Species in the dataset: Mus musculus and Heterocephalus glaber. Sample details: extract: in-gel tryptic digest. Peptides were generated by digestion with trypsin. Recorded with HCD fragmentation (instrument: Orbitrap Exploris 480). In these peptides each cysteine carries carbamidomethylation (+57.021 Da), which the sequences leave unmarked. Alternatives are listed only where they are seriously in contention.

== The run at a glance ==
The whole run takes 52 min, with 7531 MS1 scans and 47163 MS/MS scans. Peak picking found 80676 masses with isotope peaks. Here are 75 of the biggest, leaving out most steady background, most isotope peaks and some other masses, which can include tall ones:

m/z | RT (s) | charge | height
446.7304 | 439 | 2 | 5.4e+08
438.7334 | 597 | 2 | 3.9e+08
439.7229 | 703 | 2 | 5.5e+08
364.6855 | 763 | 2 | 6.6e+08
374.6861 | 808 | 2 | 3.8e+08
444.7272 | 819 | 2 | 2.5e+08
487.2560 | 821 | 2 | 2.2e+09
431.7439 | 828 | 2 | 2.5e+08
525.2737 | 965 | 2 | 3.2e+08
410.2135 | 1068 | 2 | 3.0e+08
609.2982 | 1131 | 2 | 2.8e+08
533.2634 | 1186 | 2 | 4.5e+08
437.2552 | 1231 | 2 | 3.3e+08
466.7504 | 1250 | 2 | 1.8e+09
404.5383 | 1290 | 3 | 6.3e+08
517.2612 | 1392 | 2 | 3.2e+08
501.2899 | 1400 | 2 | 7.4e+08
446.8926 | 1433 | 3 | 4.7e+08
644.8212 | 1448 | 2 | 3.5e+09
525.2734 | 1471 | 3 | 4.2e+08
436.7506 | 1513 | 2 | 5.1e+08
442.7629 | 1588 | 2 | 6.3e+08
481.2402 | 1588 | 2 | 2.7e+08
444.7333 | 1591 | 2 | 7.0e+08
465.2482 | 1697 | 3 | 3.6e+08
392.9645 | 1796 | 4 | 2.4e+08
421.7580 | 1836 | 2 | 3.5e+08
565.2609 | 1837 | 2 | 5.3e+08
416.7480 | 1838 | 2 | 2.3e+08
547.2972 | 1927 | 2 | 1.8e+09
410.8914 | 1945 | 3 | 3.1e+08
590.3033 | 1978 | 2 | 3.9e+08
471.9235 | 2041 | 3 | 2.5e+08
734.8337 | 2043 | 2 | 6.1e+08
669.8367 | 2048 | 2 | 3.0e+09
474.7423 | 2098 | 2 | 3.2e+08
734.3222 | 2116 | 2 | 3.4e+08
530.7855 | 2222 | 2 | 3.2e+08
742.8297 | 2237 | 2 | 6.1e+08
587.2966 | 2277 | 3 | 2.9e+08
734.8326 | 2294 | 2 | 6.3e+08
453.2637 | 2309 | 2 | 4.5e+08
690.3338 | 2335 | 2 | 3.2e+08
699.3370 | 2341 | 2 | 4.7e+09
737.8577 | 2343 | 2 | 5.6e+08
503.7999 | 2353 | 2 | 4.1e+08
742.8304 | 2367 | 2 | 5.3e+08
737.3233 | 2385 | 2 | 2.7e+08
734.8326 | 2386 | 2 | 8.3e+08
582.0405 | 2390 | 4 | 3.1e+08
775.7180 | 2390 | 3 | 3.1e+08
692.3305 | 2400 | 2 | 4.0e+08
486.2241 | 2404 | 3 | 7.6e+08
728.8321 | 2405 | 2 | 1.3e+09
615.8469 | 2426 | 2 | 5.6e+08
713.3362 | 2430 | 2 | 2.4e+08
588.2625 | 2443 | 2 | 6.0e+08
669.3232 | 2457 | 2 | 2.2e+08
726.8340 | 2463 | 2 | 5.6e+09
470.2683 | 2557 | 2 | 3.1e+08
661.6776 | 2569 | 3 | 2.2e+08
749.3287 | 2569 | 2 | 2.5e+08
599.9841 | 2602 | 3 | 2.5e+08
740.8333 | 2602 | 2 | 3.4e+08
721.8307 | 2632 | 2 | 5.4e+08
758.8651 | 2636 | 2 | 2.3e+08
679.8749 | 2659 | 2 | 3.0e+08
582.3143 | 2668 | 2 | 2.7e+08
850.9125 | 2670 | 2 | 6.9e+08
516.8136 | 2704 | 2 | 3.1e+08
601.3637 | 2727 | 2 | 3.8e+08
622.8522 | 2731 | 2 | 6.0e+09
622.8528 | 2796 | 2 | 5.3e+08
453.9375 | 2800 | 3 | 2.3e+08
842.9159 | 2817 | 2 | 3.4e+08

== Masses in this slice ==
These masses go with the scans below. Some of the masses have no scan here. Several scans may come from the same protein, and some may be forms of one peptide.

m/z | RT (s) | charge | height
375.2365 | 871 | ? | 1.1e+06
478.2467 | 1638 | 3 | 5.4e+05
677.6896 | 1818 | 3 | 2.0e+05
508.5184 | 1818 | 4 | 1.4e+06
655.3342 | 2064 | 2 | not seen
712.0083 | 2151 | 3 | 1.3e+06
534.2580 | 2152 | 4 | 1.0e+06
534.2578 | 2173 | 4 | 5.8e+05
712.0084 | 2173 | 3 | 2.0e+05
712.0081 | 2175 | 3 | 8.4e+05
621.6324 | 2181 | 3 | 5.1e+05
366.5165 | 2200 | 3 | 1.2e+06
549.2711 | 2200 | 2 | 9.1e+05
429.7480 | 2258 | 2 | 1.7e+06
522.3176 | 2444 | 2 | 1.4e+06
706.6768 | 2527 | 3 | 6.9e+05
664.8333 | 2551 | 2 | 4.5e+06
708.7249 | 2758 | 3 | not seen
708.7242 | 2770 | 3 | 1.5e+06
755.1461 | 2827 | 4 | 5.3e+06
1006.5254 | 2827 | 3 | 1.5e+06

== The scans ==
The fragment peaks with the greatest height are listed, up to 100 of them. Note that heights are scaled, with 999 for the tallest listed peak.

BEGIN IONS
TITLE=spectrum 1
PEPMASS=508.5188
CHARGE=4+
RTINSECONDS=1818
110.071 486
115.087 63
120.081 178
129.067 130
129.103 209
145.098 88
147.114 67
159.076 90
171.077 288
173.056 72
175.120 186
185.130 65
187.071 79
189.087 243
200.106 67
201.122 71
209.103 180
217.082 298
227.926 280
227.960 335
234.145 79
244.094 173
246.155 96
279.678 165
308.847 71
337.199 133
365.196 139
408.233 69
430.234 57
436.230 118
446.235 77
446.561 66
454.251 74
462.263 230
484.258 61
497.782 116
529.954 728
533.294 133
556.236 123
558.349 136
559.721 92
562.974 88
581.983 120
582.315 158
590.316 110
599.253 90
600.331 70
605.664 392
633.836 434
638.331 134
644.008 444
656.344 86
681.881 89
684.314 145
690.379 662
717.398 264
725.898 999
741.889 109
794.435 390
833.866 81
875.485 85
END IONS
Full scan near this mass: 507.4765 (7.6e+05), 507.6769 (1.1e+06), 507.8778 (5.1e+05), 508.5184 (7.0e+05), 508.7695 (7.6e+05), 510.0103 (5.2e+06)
Peak annotations: 110.07 (immonium H); 129.07 (int. AG); 159.08 (int. DA-CO); 175.12 (y1); 185.13 (int. AL); 187.07 (int. DA); 189.09 (a2); 201.12 (int. LS); 209.10 (int. HA); 217.08 (b2); 244.09 (int. DAG); 279.68 (y4^2+); 365.20 (int. AGVH); 462.26 (y7^2+); 497.78 (y8^2+); 529.95 (y14^3+); 533.29 (y9^2+); 558.35 (y4); 562.97 (y15^3+); 581.98 (y16^3+); 582.32 (y16^3+ 13C); 590.32 (y10^2+); 605.66 (y17^3+); 633.84 (y11^2+); 644.01 (y18^3+); 656.34 (y5-NH3); 690.38 (y12^2+); 725.90 (y13^2+); 794.44 (y14^2+)
Candidate peptides: {"TDAGVHALSNAAHLDVQRR": "99%"}

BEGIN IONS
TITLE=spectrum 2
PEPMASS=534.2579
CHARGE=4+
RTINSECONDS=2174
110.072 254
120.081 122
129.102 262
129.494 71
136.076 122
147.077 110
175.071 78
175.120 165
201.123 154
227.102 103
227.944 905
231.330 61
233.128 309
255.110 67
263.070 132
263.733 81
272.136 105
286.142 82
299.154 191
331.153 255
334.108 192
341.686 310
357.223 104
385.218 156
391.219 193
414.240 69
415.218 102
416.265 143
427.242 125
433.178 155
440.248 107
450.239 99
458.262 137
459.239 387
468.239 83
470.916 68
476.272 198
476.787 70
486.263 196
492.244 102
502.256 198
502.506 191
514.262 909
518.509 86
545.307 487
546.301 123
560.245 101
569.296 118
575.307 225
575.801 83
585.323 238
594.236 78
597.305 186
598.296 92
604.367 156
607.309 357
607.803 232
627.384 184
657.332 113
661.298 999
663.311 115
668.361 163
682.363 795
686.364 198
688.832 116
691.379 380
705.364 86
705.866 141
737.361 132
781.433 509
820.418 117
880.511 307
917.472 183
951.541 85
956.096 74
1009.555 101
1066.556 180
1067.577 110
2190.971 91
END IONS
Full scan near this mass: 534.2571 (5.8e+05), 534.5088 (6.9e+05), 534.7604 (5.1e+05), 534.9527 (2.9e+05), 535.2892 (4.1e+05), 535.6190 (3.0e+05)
Peak annotations: 110.07 (immonium H); 136.08 (immonium Y); 175.12 (y1); 255.11 (b2-NH3); 263.07 (int. M(ox)D); 272.14 (b2); 286.14 (int. DAV); 331.15 (b5^2+); 334.11 (int. M(ox)DA); 341.69 (y5^2+); 357.22 (a3); 385.22 (b3); 391.22 (y6^2+); 416.27 (y3); 433.18 (int. M(ox)DAV); 476.27 (y8^2+); 514.26 (b4); 545.31 (y4); 575.31 (y10-CH4SO^2+); 598.30 (y10-H2O^2+); 607.31 (y10^2+); 661.30 (b5); 682.36 (y5); 688.83 (y11^2+); 705.36 (y12-CH4SO^2+); 705.87 (y12-CH4SO^2+ 13C); 737.36 (y12^2+); 781.43 (y6); 880.51 (y7); 951.54 (y8); 1066.56 (y9)
Candidate peptides: {"DRLEM(ox)PYM(ox)DAVVHEIQR": "99%"}

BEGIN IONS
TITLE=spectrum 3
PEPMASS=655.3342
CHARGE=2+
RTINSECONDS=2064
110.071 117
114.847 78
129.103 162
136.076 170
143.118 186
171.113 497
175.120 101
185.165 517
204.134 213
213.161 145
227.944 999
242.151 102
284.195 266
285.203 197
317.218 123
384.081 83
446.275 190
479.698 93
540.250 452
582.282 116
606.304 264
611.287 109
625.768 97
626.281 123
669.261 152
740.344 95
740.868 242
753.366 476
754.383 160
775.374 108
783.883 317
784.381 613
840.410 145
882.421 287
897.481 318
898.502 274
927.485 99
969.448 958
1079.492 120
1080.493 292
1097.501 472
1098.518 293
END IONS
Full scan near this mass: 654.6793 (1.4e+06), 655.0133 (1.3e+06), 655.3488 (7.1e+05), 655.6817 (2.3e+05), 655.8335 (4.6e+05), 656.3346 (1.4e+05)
Peak annotations: 175.12 (y1); 185.17 (a2); 213.16 (b2); 446.28 (y4); 540.25 (y9-H2O^2+); 606.30 (y5); 753.37 (y6); 882.42 (y7); 969.45 (y8); 1079.49 (y9-H2O); 1080.49 (y9-NH3); 1097.50 (y9)
Candidate peptides: {"VLQSEFCTAVR": "99%"}

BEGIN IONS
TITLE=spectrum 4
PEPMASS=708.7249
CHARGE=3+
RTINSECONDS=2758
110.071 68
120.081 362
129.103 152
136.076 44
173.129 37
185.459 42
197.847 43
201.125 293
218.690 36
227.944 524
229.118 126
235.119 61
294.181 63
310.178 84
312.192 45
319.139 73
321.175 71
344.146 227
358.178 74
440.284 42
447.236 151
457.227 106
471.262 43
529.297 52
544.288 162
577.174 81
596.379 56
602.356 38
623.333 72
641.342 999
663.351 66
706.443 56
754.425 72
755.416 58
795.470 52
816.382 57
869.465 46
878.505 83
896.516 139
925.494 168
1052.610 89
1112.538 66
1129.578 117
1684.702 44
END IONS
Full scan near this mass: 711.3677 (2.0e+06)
Peak annotations: 110.07 (immonium H); 120.08 (immonium F); 129.10 (y1-H2O); 136.08 (immonium Y); 201.13 (a2); 229.12 (b2); 235.12 (int. PH); 294.18 (int. PIT-H2O); 310.18 (y2); 312.19 (int. PIT); 319.14 (int. FGN); 321.18 (y5^2+); 344.15 (b3); 440.28 (int. KPIT); 447.24 (y3); 457.23 (b4); 544.29 (y4); 641.34 (y5); 754.43 (y6); 795.47 (b7); 878.51 (b8-H2O); 896.52 (b8); 925.49 (y8); 1052.61 (b10); 1112.54 (y10-NH3); 1129.58 (y10)
Candidate peptides: {"DIDLKPITVGFGNIPPHYK": "99%"}

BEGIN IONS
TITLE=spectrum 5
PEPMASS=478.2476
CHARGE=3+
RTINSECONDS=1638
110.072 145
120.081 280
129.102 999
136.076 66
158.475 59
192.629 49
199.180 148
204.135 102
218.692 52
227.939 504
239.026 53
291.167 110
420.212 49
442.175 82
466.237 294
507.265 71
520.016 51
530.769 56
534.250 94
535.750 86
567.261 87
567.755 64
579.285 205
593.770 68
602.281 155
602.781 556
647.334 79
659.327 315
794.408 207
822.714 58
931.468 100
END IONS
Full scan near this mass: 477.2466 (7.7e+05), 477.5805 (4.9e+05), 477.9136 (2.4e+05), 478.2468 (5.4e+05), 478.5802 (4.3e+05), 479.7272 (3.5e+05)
Peak annotations: 110.07 (immonium H); 120.08 (immonium F); 129.10 (y1-H2O); 204.14 (y2); 291.17 (y3); 420.21 (y4); 466.24 (y8^2+); 507.27 (b8^2+); 534.25 (y5); 579.29 (y10^2+); 647.33 (y6); 794.41 (y7); 931.47 (y8)
Candidate peptides: {"FKPEHFLNESGK": "99%"}

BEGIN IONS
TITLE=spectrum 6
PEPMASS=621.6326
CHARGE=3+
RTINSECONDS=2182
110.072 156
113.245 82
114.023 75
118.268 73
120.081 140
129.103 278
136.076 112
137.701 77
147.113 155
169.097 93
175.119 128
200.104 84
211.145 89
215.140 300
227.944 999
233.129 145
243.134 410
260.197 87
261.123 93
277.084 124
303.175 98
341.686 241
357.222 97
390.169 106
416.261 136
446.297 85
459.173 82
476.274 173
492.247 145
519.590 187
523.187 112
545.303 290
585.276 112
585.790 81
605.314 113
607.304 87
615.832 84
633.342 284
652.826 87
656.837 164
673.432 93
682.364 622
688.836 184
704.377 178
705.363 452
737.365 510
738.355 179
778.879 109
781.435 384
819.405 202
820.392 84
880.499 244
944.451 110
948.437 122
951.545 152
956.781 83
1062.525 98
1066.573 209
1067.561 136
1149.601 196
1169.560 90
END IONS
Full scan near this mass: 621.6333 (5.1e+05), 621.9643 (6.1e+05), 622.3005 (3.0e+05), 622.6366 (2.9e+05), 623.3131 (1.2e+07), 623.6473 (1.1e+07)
Relative to scan 2, this peptide measures about 271.13 Da lighter. Recurring here: scan 2's y6, y7, y8, y8^2+, y9, y10^2+, y11^2+ and y12^2+. Shifted by that mass: scan 2's b4 to 243.13 (b2 here), b5 to 390.17 (b3 here).
Peak annotations: 110.07 (immonium H); 136.08 (immonium Y); 175.12 (y1); 215.14 (a2); 233.13 (int. PY-CO); 243.13 (b2); 261.12 (int. PY); 277.08 (int. EM(ox)); 303.18 (y2); 341.69 (y5^2+); 390.17 (b3); 416.26 (y3); 476.27 (y8^2+); 523.19 (int. PYM(ox)D); 545.30 (y4); 607.30 (y10^2+); 656.84 (y11-CH4SO^2+); 682.36 (y5); 688.84 (y11^2+); 705.36 (y12-CH4SO^2+); 737.37 (y12^2+); 781.44 (y6); 880.50 (y7); 951.55 (y8); 1066.57 (y9); 1149.60 (y10-CH4SO)
Candidate peptides: {"LEM(ox)PYM(ox)DAVVHEIQR": "99%"}
Another precursor seems to contribute: RVTFEADENENITVVK (3+, m/z 621.99): 147.11 (y1); 357.22 (b3); 446.30 (y4); 704.38 (b6); 819.41 (b7); 948.44 (b8)

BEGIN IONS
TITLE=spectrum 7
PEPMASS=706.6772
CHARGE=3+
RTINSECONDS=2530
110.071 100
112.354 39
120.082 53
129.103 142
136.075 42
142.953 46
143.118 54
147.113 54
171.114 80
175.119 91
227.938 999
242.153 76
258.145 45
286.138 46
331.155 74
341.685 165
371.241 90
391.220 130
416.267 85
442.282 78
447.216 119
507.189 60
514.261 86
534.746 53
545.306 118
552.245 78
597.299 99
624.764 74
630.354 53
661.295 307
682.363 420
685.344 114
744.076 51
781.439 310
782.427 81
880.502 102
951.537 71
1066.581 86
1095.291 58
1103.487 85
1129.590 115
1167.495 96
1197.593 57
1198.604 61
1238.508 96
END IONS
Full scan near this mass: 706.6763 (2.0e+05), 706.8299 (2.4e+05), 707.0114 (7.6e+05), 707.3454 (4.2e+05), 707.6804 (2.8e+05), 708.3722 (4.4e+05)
Compared with scan 2, this peptide measures about 15.99 Da lighter. Shared peaks include scan 2's y3, y4, y5, y5^2+, y6, y6^2+, y7 and y8.
Peak annotations: 110.07 (immonium H); 136.08 (immonium Y); 143.12 (int. AV-CO); 171.11 (int. AV); 175.12 (y1); 286.14 (int. DAV); 331.16 (b5^2+); 341.69 (y5^2+); 391.22 (y6^2+); 416.27 (y3); 507.19 (int. PYMD); 514.26 (b4); 545.31 (y4); 597.30 (b5-CH4SO); 661.30 (b5); 682.36 (y5); 685.34 (precursor-CH4SO^3+); 781.44 (y6); 880.50 (y7); 951.54 (y8); 1066.58 (y9); 1103.49 (b9-CH4SO); 1167.50 (b9); 1197.59 (y10); 1198.60 (y10 13C); 1238.51 (b10)
Candidate peptides: {"DRLEM(ox)PYMDAVVHEIQR": "99%"}

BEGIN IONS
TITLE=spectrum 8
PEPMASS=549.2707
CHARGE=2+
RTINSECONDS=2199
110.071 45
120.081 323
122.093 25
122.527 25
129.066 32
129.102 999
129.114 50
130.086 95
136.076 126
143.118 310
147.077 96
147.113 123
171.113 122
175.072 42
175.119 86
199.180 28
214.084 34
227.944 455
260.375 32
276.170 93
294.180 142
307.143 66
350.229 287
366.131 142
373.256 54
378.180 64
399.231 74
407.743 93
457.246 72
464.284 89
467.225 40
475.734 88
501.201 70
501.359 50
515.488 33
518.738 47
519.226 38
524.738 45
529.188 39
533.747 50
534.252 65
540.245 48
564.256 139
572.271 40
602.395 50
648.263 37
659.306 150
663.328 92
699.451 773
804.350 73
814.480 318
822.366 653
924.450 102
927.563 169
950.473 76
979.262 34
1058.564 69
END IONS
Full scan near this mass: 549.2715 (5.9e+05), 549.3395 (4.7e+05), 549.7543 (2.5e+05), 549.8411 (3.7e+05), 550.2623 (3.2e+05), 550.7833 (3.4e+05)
Peak annotations: 120.08 (immonium F); 129.10 (y1-H2O); 130.09 (y1-NH3); 136.08 (immonium Y); 147.11 (y1); 276.17 (b2); 294.18 (y2); 366.13 (int. YSD); 457.25 (y3); 467.23 (y7-NH3^2+); 475.73 (y7^2+); 572.27 (y4); 659.31 (y5); 804.35 (b6); 822.37 (y6); 950.47 (y7)
Candidate peptides: {"FKYSDYFK": "99%"}

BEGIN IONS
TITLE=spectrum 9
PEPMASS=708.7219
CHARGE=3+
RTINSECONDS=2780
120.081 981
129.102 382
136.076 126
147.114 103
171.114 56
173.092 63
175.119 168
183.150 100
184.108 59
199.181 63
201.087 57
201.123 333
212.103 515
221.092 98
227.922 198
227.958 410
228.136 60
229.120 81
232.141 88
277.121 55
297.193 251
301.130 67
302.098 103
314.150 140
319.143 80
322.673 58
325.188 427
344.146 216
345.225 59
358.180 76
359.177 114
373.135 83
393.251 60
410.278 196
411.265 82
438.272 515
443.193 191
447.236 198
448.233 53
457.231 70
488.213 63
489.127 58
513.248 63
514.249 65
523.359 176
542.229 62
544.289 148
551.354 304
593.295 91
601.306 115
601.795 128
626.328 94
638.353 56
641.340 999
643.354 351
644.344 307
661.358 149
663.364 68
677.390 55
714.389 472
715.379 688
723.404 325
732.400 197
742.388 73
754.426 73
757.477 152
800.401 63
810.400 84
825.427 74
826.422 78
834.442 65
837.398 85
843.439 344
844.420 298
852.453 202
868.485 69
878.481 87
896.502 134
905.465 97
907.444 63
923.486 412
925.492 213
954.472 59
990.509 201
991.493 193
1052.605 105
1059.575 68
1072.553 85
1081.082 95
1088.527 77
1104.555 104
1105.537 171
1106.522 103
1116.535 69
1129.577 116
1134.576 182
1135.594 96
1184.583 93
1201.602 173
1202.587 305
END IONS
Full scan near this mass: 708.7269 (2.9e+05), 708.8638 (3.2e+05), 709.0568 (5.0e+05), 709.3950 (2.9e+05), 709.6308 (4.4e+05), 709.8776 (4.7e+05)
The same precursor as scan 4 and at about the same time. Shared peaks include that scan's b8, b10, y3, y4, y5, y6, y8 and y10.
Peak annotations: 120.08 (immonium F); 129.10 (y1-H2O); 136.08 (immonium Y); 147.11 (y1); 201.12 (a2); 229.12 (b2); 319.14 (int. FGN); 325.19 (int. NIP); 344.15 (b3); 447.24 (y3); 457.23 (b4); 544.29 (y4); 641.34 (y5); 754.43 (y6); 896.50 (b8); 925.49 (y8); 1052.61 (b10); 1072.55 (y9); 1129.58 (y10)
Candidate peptides: {"DIDLKPITVGFGNIPPHYK": "99%"}

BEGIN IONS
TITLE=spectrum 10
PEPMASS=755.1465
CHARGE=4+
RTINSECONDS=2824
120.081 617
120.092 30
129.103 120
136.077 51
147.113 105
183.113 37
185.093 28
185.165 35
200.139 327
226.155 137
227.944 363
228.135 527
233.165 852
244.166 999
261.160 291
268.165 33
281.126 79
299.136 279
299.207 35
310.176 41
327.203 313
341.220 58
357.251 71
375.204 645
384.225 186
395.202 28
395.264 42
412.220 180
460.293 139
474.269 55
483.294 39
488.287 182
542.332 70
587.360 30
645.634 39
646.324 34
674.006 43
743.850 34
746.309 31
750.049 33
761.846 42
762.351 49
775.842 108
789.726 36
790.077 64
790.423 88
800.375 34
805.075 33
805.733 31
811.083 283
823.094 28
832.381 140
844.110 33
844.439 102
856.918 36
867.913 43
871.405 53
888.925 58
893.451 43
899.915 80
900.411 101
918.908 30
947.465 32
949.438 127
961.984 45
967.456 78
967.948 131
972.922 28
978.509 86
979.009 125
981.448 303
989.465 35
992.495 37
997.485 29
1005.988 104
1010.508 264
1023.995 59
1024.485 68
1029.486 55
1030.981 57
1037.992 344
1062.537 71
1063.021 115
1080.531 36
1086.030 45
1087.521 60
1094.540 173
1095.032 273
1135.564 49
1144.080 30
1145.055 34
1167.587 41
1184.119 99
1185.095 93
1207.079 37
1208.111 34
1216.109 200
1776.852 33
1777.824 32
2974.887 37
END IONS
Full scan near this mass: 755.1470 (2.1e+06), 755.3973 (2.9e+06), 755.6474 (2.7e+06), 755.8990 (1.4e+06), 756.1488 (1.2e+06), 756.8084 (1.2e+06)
Peak annotations: 120.08 (immonium F); 129.10 (y1-H2O); 136.08 (immonium Y); 147.11 (y1); 226.16 (y2-H2O); 233.17 (a2); 244.17 (y2); 261.16 (b2); 281.13 (int. PSN-H2O); 299.14 (int. PSN); 327.20 (int. NLV); 341.22 (int. INL); 357.25 (y3); 375.20 (b3); 412.22 (int. PSNL); 460.29 (a4); 488.29 (b4); 587.36 (b5); 674.01 (y17^3+); 811.08 (y21^3+); 844.11 (y22^3+); 893.45 (y15^2+); 961.98 (y16^2+); 978.51 (y17-CH4SO^2+); 979.01 (y17-CH4SO^2+ 13C); 1010.51 (y17^2+); 1167.59 (y20^2+); 1184.12 (y21-CH4SO^2+); 1216.11 (y21^2+)
Candidate peptides: {"FINLVPSNLPHEATRDTM(ox)FQGYLIPK": "90%"}

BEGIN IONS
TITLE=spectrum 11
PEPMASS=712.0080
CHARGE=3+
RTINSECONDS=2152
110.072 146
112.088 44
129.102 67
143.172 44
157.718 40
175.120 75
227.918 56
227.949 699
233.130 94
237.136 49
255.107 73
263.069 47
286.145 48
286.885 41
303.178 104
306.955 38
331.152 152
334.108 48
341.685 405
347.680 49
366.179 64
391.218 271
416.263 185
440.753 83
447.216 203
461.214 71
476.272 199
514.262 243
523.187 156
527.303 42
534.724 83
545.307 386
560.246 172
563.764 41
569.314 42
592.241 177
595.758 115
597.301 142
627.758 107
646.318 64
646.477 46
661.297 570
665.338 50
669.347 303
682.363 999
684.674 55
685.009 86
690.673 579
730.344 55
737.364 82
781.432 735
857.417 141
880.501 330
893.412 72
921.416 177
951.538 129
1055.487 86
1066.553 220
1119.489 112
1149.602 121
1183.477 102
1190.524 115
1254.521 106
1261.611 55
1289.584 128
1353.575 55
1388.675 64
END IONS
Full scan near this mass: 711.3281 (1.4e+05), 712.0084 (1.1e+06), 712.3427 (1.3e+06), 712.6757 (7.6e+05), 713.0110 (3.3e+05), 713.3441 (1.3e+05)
The same neutral mass as scan 2, in a different charge state and at about the same time. The peaks in common include that scan's y5^2+, y6, y6^2+, y7, y8, y8^2+, y9 and y12^2+.
Peak annotations: 110.07 (immonium H); 112.09 (immonium R-NH3); 175.12 (y1); 237.14 (int. VH); 255.11 (b2-NH3); 263.07 (int. M(ox)D); 303.18 (y2); 331.15 (b5^2+); 334.11 (int. M(ox)DA); 341.69 (y5^2+); 366.18 (int. VHE); 391.22 (y6^2+); 416.26 (y3); 440.75 (y7^2+); 461.21 (b7^2+); 476.27 (y8^2+); 514.26 (b4); 523.19 (int. PYM(ox)D); 534.72 (b8^2+); 545.31 (y4); 592.24 (b9^2+); 597.30 (b5-CH4SO); 627.76 (b10^2+); 661.30 (b5); 665.34 (y5-NH3); 682.36 (y5); 690.67 (precursor-CH4SO^3+); 737.36 (y12^2+); 781.43 (y6); 857.42 (b7-CH4SO); 880.50 (y7); 921.42 (b7); 951.54 (y8); 1066.55 (y9); 1149.60 (y10-CH4SO); 1183.48 (b9); 1254.52 (b10); 1289.58 (b11-CH4SO); 1353.58 (b11)
Candidate peptides: {"DRLEM(ox)PYM(ox)DAVVHEIQR": "99%"}

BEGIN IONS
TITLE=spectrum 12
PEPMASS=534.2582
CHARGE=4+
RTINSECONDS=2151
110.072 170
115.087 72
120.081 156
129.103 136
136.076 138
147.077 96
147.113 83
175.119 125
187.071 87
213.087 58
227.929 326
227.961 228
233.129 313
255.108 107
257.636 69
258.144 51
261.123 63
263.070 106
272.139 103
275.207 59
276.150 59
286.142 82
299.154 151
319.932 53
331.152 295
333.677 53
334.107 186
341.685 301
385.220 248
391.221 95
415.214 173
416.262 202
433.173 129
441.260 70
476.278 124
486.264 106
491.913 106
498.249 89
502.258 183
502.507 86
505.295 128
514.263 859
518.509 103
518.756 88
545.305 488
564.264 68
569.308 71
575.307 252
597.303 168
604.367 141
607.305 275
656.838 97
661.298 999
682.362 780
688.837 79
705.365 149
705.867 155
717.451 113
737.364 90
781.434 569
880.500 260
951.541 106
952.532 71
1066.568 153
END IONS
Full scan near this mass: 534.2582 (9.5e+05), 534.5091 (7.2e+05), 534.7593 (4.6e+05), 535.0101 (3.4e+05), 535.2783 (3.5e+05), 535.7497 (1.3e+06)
Same precursor as scan 2 and at about the same time. Recurring here: that scan's y6^2+, y7, y8, y8^2+, y9, y10^2+, y11^2+ and y12^2+.
Peak annotations: 110.07 (immonium H); 136.08 (immonium Y); 175.12 (y1); 187.07 (int. DA); 233.13 (int. PY-CO); 255.11 (b2-NH3); 257.64 (b4^2+); 261.12 (int. PY); 263.07 (int. M(ox)D); 272.14 (b2); 286.14 (int. DAV); 331.15 (b5^2+); 334.11 (int. M(ox)DA); 341.69 (y5^2+); 385.22 (b3); 391.22 (y6^2+); 416.26 (y3); 433.17 (int. M(ox)DAV); 476.28 (y8^2+); 491.91 (y12^3+); 514.26 (b4); 545.31 (y4); 575.31 (y10-CH4SO^2+); 597.30 (b5-CH4SO); 607.31 (y10^2+); 656.84 (y11-CH4SO^2+); 661.30 (b5); 682.36 (y5); 688.84 (y11^2+); 705.37 (y12-CH4SO^2+); 705.87 (y12-CH4SO^2+ 13C); 737.36 (y12^2+); 781.43 (y6); 880.50 (y7); 951.54 (y8); 1066.57 (y9)
Candidate peptides: {"DRLEM(ox)PYM(ox)DAVVHEIQR": "99%"}

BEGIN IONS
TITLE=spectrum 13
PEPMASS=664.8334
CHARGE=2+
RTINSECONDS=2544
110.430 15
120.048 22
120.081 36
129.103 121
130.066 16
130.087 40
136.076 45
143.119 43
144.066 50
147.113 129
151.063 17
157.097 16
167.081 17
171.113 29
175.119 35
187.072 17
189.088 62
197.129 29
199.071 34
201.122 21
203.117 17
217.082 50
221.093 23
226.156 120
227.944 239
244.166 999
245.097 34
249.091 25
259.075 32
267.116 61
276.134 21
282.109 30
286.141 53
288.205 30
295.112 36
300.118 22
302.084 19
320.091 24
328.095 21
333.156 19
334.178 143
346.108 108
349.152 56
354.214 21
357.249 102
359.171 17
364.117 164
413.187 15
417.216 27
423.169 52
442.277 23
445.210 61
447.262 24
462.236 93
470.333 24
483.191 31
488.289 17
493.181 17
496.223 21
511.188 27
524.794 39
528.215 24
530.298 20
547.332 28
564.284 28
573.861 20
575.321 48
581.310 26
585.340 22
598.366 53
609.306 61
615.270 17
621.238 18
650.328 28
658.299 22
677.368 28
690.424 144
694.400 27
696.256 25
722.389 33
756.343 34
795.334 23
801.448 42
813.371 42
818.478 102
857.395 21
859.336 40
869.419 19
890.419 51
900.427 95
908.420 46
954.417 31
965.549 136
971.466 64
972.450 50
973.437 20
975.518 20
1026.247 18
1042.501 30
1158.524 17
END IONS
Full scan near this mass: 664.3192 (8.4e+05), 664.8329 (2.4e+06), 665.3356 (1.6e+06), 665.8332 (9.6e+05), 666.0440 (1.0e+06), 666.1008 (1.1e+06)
Compared with scan 10, the neutral mass is about 1688.90 Da lighter. Recurring here: scan 10's y1, y2 and y3.
Peak annotations: 120.08 (immonium F); 129.10 (y1-H2O); 130.09 (y1-NH3); 136.08 (immonium Y); 147.11 (y1); 189.09 (a2); 199.07 (b2-H2O); 217.08 (b2); 221.09 (int. GY); 226.16 (y2-H2O); 244.17 (y2); 249.09 (int. TM(ox)); 267.12 (int. M(ox)F-CO); 276.13 (int. FQ); 295.11 (int. M(ox)F); 300.12 (b3-CH4SO); 333.16 (int. FQG); 334.18 (int. GYL); 346.11 (b3-H2O); 349.15 (int. QGY); 357.25 (y3); 364.12 (b3); 423.17 (int. M(ox)FQ); 447.26 (int. GYLI); 462.24 (int. QGYL); 470.33 (y4); 483.19 (a4); 493.18 (b4-H2O); 496.22 (int. FQGY); 511.19 (b4); 621.24 (b5-H2O); 690.42 (y6); 696.26 (b6); 795.33 (b7-CH4SO); 801.45 (y7-NH3); 818.48 (y7); 859.34 (b7); 908.42 (b8-CH4SO); 954.42 (b8-H2O); 965.55 (y8)
Candidate peptides: {"DTM(ox)FQGYLIPK": "99%"}

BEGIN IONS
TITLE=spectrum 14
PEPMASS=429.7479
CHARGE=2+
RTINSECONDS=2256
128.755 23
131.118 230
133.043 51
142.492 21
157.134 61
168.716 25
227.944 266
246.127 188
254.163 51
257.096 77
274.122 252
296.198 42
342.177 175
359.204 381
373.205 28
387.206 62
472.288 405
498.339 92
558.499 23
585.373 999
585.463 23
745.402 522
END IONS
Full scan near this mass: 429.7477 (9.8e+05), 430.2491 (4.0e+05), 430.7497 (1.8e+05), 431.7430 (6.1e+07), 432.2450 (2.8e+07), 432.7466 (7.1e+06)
Peak annotations: 133.04 (immonium C(cam)); 246.13 (a2); 254.16 (int. PR); 274.12 (b2); 342.18 (y3-NH3); 359.20 (y3); 373.21 (y6^2+); 387.21 (b3); 472.29 (y4); 585.37 (y5); 745.40 (y6)
Candidate peptides: {"LCLIPRS": "99%"}

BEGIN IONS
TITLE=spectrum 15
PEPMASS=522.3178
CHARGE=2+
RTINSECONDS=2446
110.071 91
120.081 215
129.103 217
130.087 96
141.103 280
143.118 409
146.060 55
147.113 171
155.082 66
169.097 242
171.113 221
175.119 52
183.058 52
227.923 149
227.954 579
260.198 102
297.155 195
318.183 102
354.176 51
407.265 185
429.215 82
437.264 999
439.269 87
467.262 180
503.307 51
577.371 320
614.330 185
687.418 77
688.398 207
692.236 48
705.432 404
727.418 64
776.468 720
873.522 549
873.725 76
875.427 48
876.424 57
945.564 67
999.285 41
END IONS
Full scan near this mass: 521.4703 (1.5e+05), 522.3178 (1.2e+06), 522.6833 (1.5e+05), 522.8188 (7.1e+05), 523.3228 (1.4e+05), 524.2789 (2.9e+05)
Peak annotations: 120.08 (immonium F); 129.10 (y1-H2O); 130.09 (y1-NH3); 141.10 (int. AP-CO); 143.12 (a2); 147.11 (y1); 169.10 (int. AP); 171.11 (b2); 260.20 (y2); 297.16 (int. PAQ); 318.18 (int. GLF); 354.18 (int. PAQG); 407.27 (y3); 437.26 (y8^2+); 439.27 (a5); 467.26 (b5); 577.37 (y5); 614.33 (int. PAQGLF); 688.40 (y6-NH3); 705.43 (y6); 776.47 (y7); 873.52 (y8)
Candidate peptides: {"VAPAQGLFLK": "99%"}

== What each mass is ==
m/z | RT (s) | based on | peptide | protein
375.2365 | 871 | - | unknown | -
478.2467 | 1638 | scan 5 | FKPEHFLNESGK | Cytochrome P450 2E1 (A0AAX6QTB8)
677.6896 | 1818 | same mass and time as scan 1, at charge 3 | TDAGVHALSNAAHLDVQRR | PUSL1
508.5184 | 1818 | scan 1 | TDAGVHALSNAAHLDVQRR | PUSL1
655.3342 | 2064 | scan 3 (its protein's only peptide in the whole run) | VLQSEFCTAVR | LIN7C (rests on one peptide)
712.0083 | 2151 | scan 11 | DRLEM(ox)PYM(ox)DAVVHEIQR | Cytochrome P450 2E1 (A0AAX6QTB8)
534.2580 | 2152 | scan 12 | DRLEM(ox)PYM(ox)DAVVHEIQR | Cytochrome P450 2E1 (A0AAX6QTB8)
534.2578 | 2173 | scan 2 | DRLEM(ox)PYM(ox)DAVVHEIQR | Cytochrome P450 2E1 (A0AAX6QTB8)
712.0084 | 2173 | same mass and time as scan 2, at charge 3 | DRLEM(ox)PYM(ox)DAVVHEIQR | Cytochrome P450 2E1 (A0AAX6QTB8)
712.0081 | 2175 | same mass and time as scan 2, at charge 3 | DRLEM(ox)PYM(ox)DAVVHEIQR | Cytochrome P450 2E1 (A0AAX6QTB8)
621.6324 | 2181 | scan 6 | LEM(ox)PYM(ox)DAVVHEIQR | Cytochrome P450 2E1 (A0AAX6QTB8)
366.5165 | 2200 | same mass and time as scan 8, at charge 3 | FKYSDYFK | Cytochrome P450 2E1 (A0AAX6QTB8)
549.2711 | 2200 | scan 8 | FKYSDYFK | Cytochrome P450 2E1 (A0AAX6QTB8)
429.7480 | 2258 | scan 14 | LCLIPRS | Cytochrome P450 2E1 (A0AAX6QTB8)
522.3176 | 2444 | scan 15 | VAPAQGLFLK | PUSL1
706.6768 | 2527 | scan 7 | DRLEM(ox)PYMDAVVHEIQR | Cytochrome P450 2E1 (A0AAX6QTB8)
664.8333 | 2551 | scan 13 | DTM(ox)FQGYLIPK | Cytochrome P450 2E1 (A0AAX6QTB8)
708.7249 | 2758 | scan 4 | DIDLKPITVGFGNIPPHYK | Cytochrome P450 2E1 (A0AAX6QTB8)
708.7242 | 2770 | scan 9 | DIDLKPITVGFGNIPPHYK | Cytochrome P450 2E1 (A0AAX6QTB8)
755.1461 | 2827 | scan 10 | FINLVPSNLPHEATRDTM(ox)FQGYLIPK | Cytochrome P450 2E1 (A0AAX6QTB8)
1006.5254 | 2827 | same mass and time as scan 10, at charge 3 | FINLVPSNLPHEATRDTM(ox)FQGYLIPK | Cytochrome P450 2E1 (A0AAX6QTB8)

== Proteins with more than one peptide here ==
- Scans 1 and 15: 2 peptides of tRNA pseudouridine synthase (PUSL1, A0A0P6JDE3, Heterocephalus glaber). These scans cover residues 65-83 and 272-281 of its 307 residues.
- Scans 2, 4, 5, 6, 7, 8, 9, 10, 11, 12, 13 and 14: 8 peptides of Cytochrome P450 2E1 (LOC101722366, A0AAX6QTB8, Heterocephalus glaber). These scans cover residues 344-386, 410-429 and 469-494 of its 494 residues.